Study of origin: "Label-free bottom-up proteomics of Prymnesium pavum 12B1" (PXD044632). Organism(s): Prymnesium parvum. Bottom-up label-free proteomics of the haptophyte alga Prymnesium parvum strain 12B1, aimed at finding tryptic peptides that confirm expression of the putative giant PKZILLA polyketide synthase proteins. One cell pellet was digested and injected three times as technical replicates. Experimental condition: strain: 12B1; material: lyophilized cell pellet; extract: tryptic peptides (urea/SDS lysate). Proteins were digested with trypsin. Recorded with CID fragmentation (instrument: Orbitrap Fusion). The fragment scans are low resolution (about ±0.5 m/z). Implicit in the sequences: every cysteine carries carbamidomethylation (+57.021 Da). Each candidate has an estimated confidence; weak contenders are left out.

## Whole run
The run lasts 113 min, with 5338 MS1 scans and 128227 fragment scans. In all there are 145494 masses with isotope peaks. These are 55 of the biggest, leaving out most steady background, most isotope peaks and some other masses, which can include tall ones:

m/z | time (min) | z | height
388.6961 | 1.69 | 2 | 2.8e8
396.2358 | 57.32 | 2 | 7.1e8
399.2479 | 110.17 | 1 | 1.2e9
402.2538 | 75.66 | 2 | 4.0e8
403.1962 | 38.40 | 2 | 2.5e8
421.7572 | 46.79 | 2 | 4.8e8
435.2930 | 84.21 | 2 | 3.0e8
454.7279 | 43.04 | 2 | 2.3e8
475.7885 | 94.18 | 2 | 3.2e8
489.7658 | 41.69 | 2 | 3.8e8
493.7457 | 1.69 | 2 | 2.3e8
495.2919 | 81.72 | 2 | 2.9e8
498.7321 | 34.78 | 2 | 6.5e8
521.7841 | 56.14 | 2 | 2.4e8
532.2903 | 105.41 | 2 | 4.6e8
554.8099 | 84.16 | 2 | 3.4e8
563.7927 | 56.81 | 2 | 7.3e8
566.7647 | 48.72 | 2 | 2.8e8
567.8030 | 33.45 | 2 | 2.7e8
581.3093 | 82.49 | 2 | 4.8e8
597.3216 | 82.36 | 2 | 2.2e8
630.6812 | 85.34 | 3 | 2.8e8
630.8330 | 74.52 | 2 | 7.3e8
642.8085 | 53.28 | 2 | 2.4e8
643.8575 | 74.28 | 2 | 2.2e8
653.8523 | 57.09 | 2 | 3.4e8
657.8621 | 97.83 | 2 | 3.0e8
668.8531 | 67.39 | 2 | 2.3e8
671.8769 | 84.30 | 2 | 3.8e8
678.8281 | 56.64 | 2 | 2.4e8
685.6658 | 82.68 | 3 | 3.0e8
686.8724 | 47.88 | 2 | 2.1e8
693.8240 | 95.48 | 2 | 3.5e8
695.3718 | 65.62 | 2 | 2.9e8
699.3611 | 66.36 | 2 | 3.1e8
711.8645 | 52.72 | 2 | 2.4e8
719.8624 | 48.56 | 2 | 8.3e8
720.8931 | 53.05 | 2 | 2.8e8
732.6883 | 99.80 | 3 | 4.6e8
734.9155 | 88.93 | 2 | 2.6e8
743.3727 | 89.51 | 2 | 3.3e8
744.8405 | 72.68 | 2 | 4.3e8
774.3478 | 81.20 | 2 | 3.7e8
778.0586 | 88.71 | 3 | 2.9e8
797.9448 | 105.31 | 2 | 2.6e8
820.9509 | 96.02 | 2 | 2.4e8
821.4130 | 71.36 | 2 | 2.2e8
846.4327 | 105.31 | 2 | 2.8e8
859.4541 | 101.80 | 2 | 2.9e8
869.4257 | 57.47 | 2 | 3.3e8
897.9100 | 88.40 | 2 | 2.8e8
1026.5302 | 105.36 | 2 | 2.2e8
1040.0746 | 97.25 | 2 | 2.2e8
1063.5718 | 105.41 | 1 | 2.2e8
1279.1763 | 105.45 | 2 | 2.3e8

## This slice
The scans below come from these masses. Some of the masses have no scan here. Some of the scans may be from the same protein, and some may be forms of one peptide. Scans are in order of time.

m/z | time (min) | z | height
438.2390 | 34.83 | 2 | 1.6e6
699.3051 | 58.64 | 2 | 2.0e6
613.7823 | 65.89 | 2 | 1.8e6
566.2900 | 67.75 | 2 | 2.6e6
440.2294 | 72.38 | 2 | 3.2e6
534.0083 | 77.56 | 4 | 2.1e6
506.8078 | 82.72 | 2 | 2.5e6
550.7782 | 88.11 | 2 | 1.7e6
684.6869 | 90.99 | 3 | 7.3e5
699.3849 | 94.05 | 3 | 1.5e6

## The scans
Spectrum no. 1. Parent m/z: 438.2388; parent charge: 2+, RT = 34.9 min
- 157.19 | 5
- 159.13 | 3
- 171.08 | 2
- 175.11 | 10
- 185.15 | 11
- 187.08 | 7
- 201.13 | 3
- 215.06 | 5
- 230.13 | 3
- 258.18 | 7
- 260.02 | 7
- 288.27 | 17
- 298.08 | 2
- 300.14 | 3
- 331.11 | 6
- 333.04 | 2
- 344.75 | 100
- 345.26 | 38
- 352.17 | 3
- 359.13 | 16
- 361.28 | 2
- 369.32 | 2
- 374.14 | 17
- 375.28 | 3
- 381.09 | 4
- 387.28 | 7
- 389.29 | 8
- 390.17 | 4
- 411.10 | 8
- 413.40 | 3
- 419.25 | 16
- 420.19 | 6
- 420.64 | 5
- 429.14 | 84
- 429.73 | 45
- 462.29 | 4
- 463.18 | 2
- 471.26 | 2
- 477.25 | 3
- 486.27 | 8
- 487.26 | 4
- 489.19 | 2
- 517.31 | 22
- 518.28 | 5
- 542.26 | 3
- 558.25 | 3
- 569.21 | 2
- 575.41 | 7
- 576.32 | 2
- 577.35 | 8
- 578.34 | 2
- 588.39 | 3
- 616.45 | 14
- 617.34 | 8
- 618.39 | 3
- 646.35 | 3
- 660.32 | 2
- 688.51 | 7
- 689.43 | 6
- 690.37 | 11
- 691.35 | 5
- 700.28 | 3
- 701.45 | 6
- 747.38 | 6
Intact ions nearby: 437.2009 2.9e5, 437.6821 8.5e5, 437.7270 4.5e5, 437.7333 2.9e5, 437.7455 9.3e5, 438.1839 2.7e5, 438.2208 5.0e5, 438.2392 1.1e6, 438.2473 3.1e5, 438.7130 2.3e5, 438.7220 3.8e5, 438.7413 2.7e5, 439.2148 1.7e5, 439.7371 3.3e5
Shortlist:
- GAMVQTLR (prob. 0.90)
Marked peaks:
m/z 175.11: y1
m/z 288.27: y2
m/z 389.29: y3
m/z 517.31: y4
m/z 616.45: y5
m/z 747.38: y6
m/z 374.14: y6++
m/z 260.02: b3
m/z 359.13: b4
m/z 487.26: b5
m/z 701.45: b7
m/z 429.14: precursor-H2O++
m/z 518.28: y4 isotope

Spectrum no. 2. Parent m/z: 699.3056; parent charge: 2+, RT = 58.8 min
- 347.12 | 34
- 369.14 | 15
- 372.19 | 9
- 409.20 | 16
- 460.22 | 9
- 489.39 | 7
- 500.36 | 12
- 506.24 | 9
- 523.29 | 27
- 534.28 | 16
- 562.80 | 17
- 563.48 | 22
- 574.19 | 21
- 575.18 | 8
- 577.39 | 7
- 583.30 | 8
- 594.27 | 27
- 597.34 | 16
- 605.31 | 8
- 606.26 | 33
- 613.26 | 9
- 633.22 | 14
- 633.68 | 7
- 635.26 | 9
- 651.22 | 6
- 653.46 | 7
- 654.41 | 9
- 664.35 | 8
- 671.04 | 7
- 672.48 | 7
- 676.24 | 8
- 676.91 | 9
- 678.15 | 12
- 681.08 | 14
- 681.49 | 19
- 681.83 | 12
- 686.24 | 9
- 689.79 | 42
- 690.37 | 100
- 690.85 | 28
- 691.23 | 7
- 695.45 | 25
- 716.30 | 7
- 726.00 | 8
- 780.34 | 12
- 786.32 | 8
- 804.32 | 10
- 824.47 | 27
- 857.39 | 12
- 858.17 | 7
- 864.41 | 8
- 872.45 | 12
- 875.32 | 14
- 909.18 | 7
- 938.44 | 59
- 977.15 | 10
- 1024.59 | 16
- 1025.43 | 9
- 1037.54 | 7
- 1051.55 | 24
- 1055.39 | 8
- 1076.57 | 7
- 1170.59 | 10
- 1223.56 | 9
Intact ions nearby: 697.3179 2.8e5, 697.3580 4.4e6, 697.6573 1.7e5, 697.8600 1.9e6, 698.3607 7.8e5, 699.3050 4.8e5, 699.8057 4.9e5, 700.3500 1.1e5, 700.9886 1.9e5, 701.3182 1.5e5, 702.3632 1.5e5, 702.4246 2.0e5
Shortlist:
- DACLNETANSFR (prob. 0.99)
Marked peaks:
m/z 409.20: y3
m/z 523.29: y4
m/z 594.27: y5
m/z 695.45: y6
m/z 824.47: y7
m/z 938.44: y8
m/z 1051.55: y9
m/z 606.26: y10++
m/z 347.12: b3
m/z 460.22: b4
m/z 574.19: b5
m/z 804.32: b7
m/z 875.32: b8
m/z 1076.57: b10
m/z 1223.56: b11
m/z 506.24: y4-NH3
m/z 577.39: y5-NH3
m/z 686.24: b6-NH3
m/z 786.32: b7-H2O
m/z 857.39: b8-H2O
m/z 690.37: precursor-H2O++
m/z 575.18: b5 isotope

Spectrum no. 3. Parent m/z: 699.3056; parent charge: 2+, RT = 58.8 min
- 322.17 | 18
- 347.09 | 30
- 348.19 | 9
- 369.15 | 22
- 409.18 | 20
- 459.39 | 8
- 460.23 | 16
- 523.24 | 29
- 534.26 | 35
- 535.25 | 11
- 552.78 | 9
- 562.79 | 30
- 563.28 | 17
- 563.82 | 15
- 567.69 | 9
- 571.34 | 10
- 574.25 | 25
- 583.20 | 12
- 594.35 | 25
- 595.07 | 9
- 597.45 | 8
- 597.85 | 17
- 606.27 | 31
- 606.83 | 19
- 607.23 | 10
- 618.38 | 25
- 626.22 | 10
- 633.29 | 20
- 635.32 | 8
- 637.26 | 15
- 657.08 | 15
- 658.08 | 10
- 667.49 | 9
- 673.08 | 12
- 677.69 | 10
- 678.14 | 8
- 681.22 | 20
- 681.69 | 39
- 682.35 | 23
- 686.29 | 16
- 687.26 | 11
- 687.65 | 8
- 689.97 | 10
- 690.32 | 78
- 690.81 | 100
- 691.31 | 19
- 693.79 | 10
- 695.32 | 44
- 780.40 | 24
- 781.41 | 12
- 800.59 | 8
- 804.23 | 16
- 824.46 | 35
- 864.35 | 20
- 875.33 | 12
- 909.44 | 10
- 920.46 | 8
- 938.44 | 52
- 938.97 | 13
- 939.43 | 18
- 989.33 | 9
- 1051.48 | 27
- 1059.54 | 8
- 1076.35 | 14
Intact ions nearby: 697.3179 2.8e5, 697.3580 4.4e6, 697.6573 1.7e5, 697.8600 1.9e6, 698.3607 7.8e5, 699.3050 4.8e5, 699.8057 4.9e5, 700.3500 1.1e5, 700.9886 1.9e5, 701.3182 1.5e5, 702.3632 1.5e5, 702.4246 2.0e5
Same precursor as scan 2 and at about the same time. Recurring here: that scan's y3, y4, y5, y6, y7, y8, y9 and y10++.
Shortlist:
- DACLNETANSFR (prob. 0.99)
Marked peaks:
m/z 322.17: y2
m/z 409.18: y3
m/z 523.24: y4
m/z 594.35: y5
m/z 695.32: y6
m/z 824.46: y7
m/z 938.44: y8
m/z 1051.48: y9
m/z 606.27: y10++
m/z 347.09: b3
m/z 460.23: b4
m/z 574.25: b5
m/z 804.23: b7
m/z 875.33: b8
m/z 989.33: b9
m/z 1076.35: b10
m/z 920.46: y8-H2O
m/z 690.32: precursor-H2O++

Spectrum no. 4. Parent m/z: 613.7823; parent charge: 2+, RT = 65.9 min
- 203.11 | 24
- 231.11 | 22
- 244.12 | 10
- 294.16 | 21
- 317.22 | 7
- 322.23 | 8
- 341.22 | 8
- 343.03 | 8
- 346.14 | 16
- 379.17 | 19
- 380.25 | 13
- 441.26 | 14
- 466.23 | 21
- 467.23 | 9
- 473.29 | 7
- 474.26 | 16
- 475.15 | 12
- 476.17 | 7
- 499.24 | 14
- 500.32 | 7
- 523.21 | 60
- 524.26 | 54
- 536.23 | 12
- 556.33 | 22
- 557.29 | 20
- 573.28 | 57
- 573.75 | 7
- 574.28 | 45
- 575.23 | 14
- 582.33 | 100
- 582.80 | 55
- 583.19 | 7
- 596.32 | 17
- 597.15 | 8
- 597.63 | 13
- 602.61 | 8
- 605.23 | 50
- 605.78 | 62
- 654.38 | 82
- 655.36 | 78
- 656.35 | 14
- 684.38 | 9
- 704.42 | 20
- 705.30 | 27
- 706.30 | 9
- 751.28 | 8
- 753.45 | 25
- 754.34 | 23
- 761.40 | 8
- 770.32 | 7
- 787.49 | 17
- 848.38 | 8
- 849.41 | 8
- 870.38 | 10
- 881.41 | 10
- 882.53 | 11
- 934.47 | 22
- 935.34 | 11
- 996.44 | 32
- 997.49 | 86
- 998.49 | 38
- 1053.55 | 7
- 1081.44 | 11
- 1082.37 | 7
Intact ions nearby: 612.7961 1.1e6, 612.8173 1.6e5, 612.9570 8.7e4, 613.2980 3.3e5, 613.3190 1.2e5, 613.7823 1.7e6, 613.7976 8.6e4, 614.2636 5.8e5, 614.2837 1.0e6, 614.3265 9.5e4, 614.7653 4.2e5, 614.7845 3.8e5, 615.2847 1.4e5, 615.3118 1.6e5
Shortlist:
- MVDQVMGSGFR (prob. 0.99)
Marked peaks:
m/z 322.23: y2
m/z 379.17: y3
m/z 466.23: y4
m/z 523.21: y5
m/z 654.38: y6
m/z 753.45: y7
m/z 881.41: y8
m/z 441.26: y8++
m/z 996.44: y9
m/z 231.11: b2
m/z 346.14: b3
m/z 474.26: b4
m/z 573.28: b5
m/z 704.42: b6
m/z 761.40: b7
m/z 848.38: b8
m/z 556.33: b5-NH3
m/z 203.11: a2
m/z 605.23: precursor-H2O++
m/z 467.23: y4 isotope

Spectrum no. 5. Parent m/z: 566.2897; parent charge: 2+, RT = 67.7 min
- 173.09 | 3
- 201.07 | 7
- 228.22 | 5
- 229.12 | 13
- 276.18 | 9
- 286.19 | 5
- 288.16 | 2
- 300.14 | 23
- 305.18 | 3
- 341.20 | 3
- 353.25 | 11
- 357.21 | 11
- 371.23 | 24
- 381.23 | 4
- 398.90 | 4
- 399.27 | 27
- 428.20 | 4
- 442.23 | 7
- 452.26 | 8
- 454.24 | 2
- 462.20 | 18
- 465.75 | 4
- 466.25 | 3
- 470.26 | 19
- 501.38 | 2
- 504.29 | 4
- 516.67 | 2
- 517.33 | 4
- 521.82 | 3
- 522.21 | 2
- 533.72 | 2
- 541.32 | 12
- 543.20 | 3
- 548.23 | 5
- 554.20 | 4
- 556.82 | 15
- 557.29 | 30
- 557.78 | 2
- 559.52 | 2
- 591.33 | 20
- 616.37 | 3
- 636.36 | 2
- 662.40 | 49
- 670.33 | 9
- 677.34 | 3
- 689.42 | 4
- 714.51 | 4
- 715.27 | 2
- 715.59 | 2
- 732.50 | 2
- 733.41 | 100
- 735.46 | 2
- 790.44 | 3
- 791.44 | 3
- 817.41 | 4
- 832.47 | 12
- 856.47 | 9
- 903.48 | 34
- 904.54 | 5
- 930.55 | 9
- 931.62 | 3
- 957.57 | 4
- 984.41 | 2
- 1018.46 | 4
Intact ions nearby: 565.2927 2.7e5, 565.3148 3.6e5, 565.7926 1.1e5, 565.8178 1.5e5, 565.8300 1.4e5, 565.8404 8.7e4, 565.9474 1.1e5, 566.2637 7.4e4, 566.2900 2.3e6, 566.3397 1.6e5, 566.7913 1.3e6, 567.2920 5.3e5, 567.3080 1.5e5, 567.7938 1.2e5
Shortlist:
- IDAVAAEWTR (prob. 0.99)
Marked peaks:
m/z 276.18: y2
m/z 462.20: y3
m/z 591.33: y4
m/z 662.40: y5
m/z 733.41: y6
m/z 832.47: y7
m/z 903.48: y8
m/z 1018.46: y9
m/z 229.12: b2
m/z 300.14: b3
m/z 399.27: b4
m/z 470.26: b5
m/z 541.32: b6
m/z 670.33: b7
m/z 856.47: b8
m/z 957.57: b9
m/z 381.23: b4-H2O
m/z 201.07: a2
m/z 371.23: a4
m/z 557.29: precursor-H2O++
m/z 904.54: y8 isotope

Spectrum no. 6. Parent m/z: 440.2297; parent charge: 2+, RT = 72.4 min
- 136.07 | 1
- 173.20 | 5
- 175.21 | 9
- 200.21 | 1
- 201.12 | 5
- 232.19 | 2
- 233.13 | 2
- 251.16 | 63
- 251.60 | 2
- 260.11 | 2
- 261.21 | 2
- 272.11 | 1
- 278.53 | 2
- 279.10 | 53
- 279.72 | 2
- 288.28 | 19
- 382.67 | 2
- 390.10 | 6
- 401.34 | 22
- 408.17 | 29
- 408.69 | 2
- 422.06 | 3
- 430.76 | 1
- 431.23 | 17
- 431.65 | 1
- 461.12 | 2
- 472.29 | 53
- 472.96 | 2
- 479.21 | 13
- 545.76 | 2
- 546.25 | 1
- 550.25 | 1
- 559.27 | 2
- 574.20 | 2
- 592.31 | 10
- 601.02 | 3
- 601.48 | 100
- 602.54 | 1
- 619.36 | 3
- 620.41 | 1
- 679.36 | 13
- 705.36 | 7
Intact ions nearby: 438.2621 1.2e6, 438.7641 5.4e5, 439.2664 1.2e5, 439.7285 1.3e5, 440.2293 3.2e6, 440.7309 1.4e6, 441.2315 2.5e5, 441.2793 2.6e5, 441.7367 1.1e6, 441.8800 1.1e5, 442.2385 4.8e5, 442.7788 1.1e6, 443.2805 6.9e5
Shortlist:
- DYEALLR (prob. 0.99)
Marked peaks:
m/z 175.21: y1
m/z 288.28: y2
m/z 401.34: y3
m/z 472.29: y4
m/z 601.48: y5
m/z 279.10: b2
m/z 408.17: b3
m/z 479.21: b4
m/z 592.31: b5
m/z 705.36: b6
m/z 390.10: b3-H2O
m/z 251.16: a2
m/z 431.23: precursor-H2O++
m/z 602.54: y5 isotope

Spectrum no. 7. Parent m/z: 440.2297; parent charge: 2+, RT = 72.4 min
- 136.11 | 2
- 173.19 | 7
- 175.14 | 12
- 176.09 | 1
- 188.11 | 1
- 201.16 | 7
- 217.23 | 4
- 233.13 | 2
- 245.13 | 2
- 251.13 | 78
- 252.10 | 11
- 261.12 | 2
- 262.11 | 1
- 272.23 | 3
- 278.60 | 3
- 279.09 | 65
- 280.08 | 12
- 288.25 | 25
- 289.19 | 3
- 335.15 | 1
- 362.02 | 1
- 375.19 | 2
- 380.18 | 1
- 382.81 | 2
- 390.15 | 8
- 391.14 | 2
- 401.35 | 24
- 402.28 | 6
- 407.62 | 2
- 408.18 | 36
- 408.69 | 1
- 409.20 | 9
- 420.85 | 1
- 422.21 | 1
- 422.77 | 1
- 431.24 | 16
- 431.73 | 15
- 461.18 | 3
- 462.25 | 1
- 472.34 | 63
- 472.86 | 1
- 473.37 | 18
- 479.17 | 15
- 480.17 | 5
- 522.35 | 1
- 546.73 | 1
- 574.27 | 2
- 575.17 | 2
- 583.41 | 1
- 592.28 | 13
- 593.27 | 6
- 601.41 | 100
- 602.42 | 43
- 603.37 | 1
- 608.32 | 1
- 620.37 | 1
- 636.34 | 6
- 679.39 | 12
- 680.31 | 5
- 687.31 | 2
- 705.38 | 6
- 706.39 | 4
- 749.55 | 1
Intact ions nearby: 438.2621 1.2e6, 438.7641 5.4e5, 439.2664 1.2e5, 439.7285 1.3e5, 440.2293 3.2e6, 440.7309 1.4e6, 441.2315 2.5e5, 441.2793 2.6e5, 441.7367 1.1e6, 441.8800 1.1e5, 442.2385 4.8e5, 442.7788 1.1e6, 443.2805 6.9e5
The same precursor as scan 6 and at about the same time. Shared peaks include that scan's b4, b5, b6, y1, y2, y3, y4 and y5.
Shortlist:
- DYEALLR (prob. 0.99)
Marked peaks:
m/z 175.14: y1
m/z 288.25: y2
m/z 401.35: y3
m/z 472.34: y4
m/z 601.41: y5
m/z 382.81: y6++
m/z 279.09: b2
m/z 408.18: b3
m/z 479.17: b4
m/z 592.28: b5
m/z 705.38: b6
m/z 261.12: b2-H2O
m/z 390.15: b3-H2O
m/z 461.18: b4-H2O
m/z 574.27: b5-H2O
m/z 251.13: a2
m/z 431.24: precursor-H2O++
m/z 391.14: b3-H2O isotope
m/z 402.28: y3 isotope
m/z 462.25: b4-H2O isotope
m/z 480.17: b4 isotope
m/z 593.27: b5 isotope
m/z 602.42: y5 isotope
m/z 706.39: b6 isotope

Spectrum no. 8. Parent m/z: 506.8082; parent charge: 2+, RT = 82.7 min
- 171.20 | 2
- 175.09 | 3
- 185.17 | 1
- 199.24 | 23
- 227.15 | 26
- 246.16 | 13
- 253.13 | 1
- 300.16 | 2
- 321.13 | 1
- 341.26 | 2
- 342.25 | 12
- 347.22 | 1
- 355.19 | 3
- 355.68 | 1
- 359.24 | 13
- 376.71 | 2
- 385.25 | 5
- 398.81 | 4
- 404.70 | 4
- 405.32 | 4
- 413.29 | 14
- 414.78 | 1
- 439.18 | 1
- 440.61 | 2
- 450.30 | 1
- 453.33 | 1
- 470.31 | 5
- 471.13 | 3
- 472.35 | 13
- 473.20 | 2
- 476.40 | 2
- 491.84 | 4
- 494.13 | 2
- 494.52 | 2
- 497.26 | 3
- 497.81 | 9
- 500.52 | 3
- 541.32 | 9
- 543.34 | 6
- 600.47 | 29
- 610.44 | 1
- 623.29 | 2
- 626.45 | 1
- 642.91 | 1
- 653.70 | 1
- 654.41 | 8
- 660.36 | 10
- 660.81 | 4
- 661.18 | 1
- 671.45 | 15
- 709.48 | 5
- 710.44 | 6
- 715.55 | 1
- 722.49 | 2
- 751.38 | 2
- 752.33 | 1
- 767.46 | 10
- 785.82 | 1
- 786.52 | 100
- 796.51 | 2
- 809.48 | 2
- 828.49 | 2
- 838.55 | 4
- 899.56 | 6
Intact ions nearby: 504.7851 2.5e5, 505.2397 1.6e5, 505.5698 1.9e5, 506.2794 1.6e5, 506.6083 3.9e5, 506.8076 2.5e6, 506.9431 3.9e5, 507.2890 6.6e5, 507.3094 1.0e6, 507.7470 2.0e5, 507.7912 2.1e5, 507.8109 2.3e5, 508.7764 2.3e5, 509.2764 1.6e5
Shortlist:
- ILDAGALLAR (prob. 0.99)
Marked peaks:
m/z 175.09: y1
m/z 246.16: y2
m/z 359.24: y3
m/z 472.35: y4
m/z 543.34: y5
m/z 600.47: y6
m/z 671.45: y7
m/z 786.52: y8
m/z 899.56: y9
m/z 227.15: b2
m/z 342.25: b3
m/z 413.29: b4
m/z 470.31: b5
m/z 541.32: b6
m/z 767.46: b8
m/z 838.55: b9
m/z 341.26: y3-H2O
m/z 199.24: a2
m/z 385.25: a4
m/z 497.81: precursor-H2O++
m/z 473.20: y4 isotope

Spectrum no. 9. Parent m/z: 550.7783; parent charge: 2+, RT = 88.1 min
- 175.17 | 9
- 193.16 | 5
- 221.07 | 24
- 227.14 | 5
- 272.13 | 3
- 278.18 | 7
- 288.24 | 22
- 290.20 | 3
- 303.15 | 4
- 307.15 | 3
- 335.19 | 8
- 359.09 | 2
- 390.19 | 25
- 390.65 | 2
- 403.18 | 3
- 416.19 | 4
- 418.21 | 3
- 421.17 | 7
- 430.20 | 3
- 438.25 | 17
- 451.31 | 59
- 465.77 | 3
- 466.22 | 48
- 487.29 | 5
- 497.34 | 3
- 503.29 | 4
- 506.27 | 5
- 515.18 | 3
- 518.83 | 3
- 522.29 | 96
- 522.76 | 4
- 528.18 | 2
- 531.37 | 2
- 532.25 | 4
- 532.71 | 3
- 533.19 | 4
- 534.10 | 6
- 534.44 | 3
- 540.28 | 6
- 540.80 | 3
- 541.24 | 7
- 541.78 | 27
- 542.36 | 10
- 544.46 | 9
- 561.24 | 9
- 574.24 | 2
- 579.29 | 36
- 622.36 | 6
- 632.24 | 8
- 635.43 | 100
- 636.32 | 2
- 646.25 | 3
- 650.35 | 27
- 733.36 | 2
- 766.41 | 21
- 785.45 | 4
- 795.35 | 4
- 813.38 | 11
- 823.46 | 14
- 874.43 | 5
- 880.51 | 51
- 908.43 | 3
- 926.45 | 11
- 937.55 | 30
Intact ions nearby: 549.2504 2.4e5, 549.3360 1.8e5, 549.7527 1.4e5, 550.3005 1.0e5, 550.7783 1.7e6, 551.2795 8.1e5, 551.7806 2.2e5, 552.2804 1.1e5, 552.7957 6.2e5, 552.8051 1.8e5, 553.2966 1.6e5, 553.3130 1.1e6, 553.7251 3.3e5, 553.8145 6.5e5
Shortlist:
- YGGGMLAYLR (prob. 0.99)
Marked peaks:
m/z 175.17: y1
m/z 288.24: y2
m/z 451.31: y3
m/z 522.29: y4
m/z 635.43: y5
m/z 766.41: y6
m/z 823.46: y7
m/z 880.51: y8
m/z 937.55: y9
m/z 221.07: b2
m/z 278.18: b3
m/z 335.19: b4
m/z 466.22: b5
m/z 579.29: b6
m/z 650.35: b7
m/z 813.38: b8
m/z 926.45: b9
m/z 561.24: b6-H2O
m/z 632.24: b7-H2O
m/z 795.35: b8-H2O
m/z 908.43: b9-H2O
m/z 193.16: a2
m/z 307.15: a4
m/z 438.25: a5
m/z 622.36: a7
m/z 785.45: a8
m/z 541.78: precursor-H2O++
m/z 636.32: y5 isotope

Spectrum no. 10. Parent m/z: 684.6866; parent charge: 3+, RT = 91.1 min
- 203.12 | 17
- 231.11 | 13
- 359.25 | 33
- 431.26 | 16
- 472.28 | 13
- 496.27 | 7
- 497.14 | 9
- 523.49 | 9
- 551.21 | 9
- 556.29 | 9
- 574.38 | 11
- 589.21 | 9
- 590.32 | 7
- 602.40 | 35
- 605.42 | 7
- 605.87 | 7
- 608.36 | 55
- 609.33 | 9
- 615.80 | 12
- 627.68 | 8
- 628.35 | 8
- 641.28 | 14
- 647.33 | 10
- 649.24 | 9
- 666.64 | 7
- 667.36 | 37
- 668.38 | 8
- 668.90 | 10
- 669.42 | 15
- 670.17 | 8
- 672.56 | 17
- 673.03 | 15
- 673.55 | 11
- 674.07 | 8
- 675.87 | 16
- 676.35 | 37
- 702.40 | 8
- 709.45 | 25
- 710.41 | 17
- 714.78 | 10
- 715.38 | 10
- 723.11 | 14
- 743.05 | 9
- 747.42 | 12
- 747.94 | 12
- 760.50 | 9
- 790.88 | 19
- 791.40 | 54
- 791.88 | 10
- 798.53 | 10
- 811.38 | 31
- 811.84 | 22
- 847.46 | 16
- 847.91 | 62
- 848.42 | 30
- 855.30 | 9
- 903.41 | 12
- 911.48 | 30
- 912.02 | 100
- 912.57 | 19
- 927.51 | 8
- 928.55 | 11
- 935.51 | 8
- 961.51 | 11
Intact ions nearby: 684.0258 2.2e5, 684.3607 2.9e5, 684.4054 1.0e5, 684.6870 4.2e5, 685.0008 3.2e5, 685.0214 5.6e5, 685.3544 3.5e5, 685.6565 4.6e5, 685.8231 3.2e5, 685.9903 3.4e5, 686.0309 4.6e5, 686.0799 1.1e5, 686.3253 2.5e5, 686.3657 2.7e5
Shortlist:
- MVQLSRPNAQEFLEVYK (prob. 0.99)
Marked peaks:
m/z 798.53: y6
m/z 927.51: y7
m/z 669.42: y11++
m/z 747.42: y12++
m/z 791.40: y13++
m/z 847.91: y14++
m/z 911.48: y15++
m/z 608.36: y15+++
m/z 961.51: y16++
m/z 641.28: y16+++
m/z 231.11: b2
m/z 359.25: b3
m/z 472.28: b4
m/z 715.38: b6
m/z 627.68: b11++
m/z 203.12: a2

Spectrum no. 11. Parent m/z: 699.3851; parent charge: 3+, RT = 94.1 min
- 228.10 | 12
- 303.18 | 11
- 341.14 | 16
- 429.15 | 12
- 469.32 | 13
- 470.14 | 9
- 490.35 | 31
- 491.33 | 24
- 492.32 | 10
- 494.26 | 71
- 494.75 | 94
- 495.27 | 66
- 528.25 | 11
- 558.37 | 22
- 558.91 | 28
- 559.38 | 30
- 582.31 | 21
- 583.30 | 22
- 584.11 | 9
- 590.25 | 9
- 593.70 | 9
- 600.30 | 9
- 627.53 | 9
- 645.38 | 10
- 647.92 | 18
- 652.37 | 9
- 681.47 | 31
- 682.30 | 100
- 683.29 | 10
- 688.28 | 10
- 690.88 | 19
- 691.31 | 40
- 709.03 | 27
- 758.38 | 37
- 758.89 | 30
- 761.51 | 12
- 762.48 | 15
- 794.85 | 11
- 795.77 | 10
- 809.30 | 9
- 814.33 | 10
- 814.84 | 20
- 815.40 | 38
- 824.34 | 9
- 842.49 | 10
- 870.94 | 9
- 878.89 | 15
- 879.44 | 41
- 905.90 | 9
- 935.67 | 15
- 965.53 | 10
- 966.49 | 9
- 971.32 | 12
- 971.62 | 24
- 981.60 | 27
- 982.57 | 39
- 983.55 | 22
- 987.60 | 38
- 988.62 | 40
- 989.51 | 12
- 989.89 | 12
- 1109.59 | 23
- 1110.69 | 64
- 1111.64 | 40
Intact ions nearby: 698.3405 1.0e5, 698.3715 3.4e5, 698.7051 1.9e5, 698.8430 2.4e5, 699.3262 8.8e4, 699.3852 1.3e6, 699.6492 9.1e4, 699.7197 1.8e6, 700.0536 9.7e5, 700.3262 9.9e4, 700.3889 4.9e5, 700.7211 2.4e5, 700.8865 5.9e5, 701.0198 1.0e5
Shortlist:
- GVALQLVNDAKPEATVMALR (prob. 0.99)
Marked peaks:
m/z 490.35: y4
m/z 761.51: y7
m/z 987.60: y9
m/z 494.26: y9++
m/z 558.37: y10++
m/z 758.38: y14++
m/z 814.84: y15++
m/z 228.10: b3
m/z 469.32: b5
m/z 582.31: b6
m/z 681.47: b7
m/z 981.60: b10
m/z 1109.59: b11

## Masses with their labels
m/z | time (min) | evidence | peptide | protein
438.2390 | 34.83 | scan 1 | GAMVQTLR | CRAL-TRIO domain-containing protein (A0AB34K009)
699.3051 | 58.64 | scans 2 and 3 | DACLNETANSFR | Heme oxygenase (A0AB34JZ87)
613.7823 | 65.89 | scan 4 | MVDQVMGSGFR | DM10 domain-containing protein (A0AB34IBW3)
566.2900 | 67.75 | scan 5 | IDAVAAEWTR | Heme oxygenase (A0AB34JZ87)
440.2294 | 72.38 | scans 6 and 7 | DYEALLR | Heme oxygenase (A0AB34JZ87)
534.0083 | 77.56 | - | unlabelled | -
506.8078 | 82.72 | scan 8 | ILDAGALLAR | CRAL-TRIO domain-containing protein (A0AB34K009)
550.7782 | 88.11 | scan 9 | YGGGMLAYLR | Heme oxygenase (A0AB34JZ87)
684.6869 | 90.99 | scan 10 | MVQLSRPNAQEFLEVYK | DM10 domain-containing protein (A0AB34IBW3)
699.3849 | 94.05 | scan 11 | GVALQLVNDAKPEATVMALR | DM10 domain-containing protein (A0AB34IBW3)

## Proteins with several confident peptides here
- Scans 1 and 8: 2 peptides of CRAL-TRIO domain-containing protein (AB1Y20_015182, A0AB34K009). These scans cover residues 83-92 and 428-435 of its 650 residues.
- Scans 2, 3, 5, 6, 7 and 9: 4 peptides of Heme oxygenase (AB1Y20_020810, A0AB34JZ87). These scans cover residues 153-159, 224-233 and 237-258 of its 262 residues.
- Scans 4, 10 and 11: 3 peptides of DM10 domain-containing protein (AB1Y20_016614, A0AB34IBW3). These scans cover residues 219-229, 235-251 and 269-288 of its 340 residues.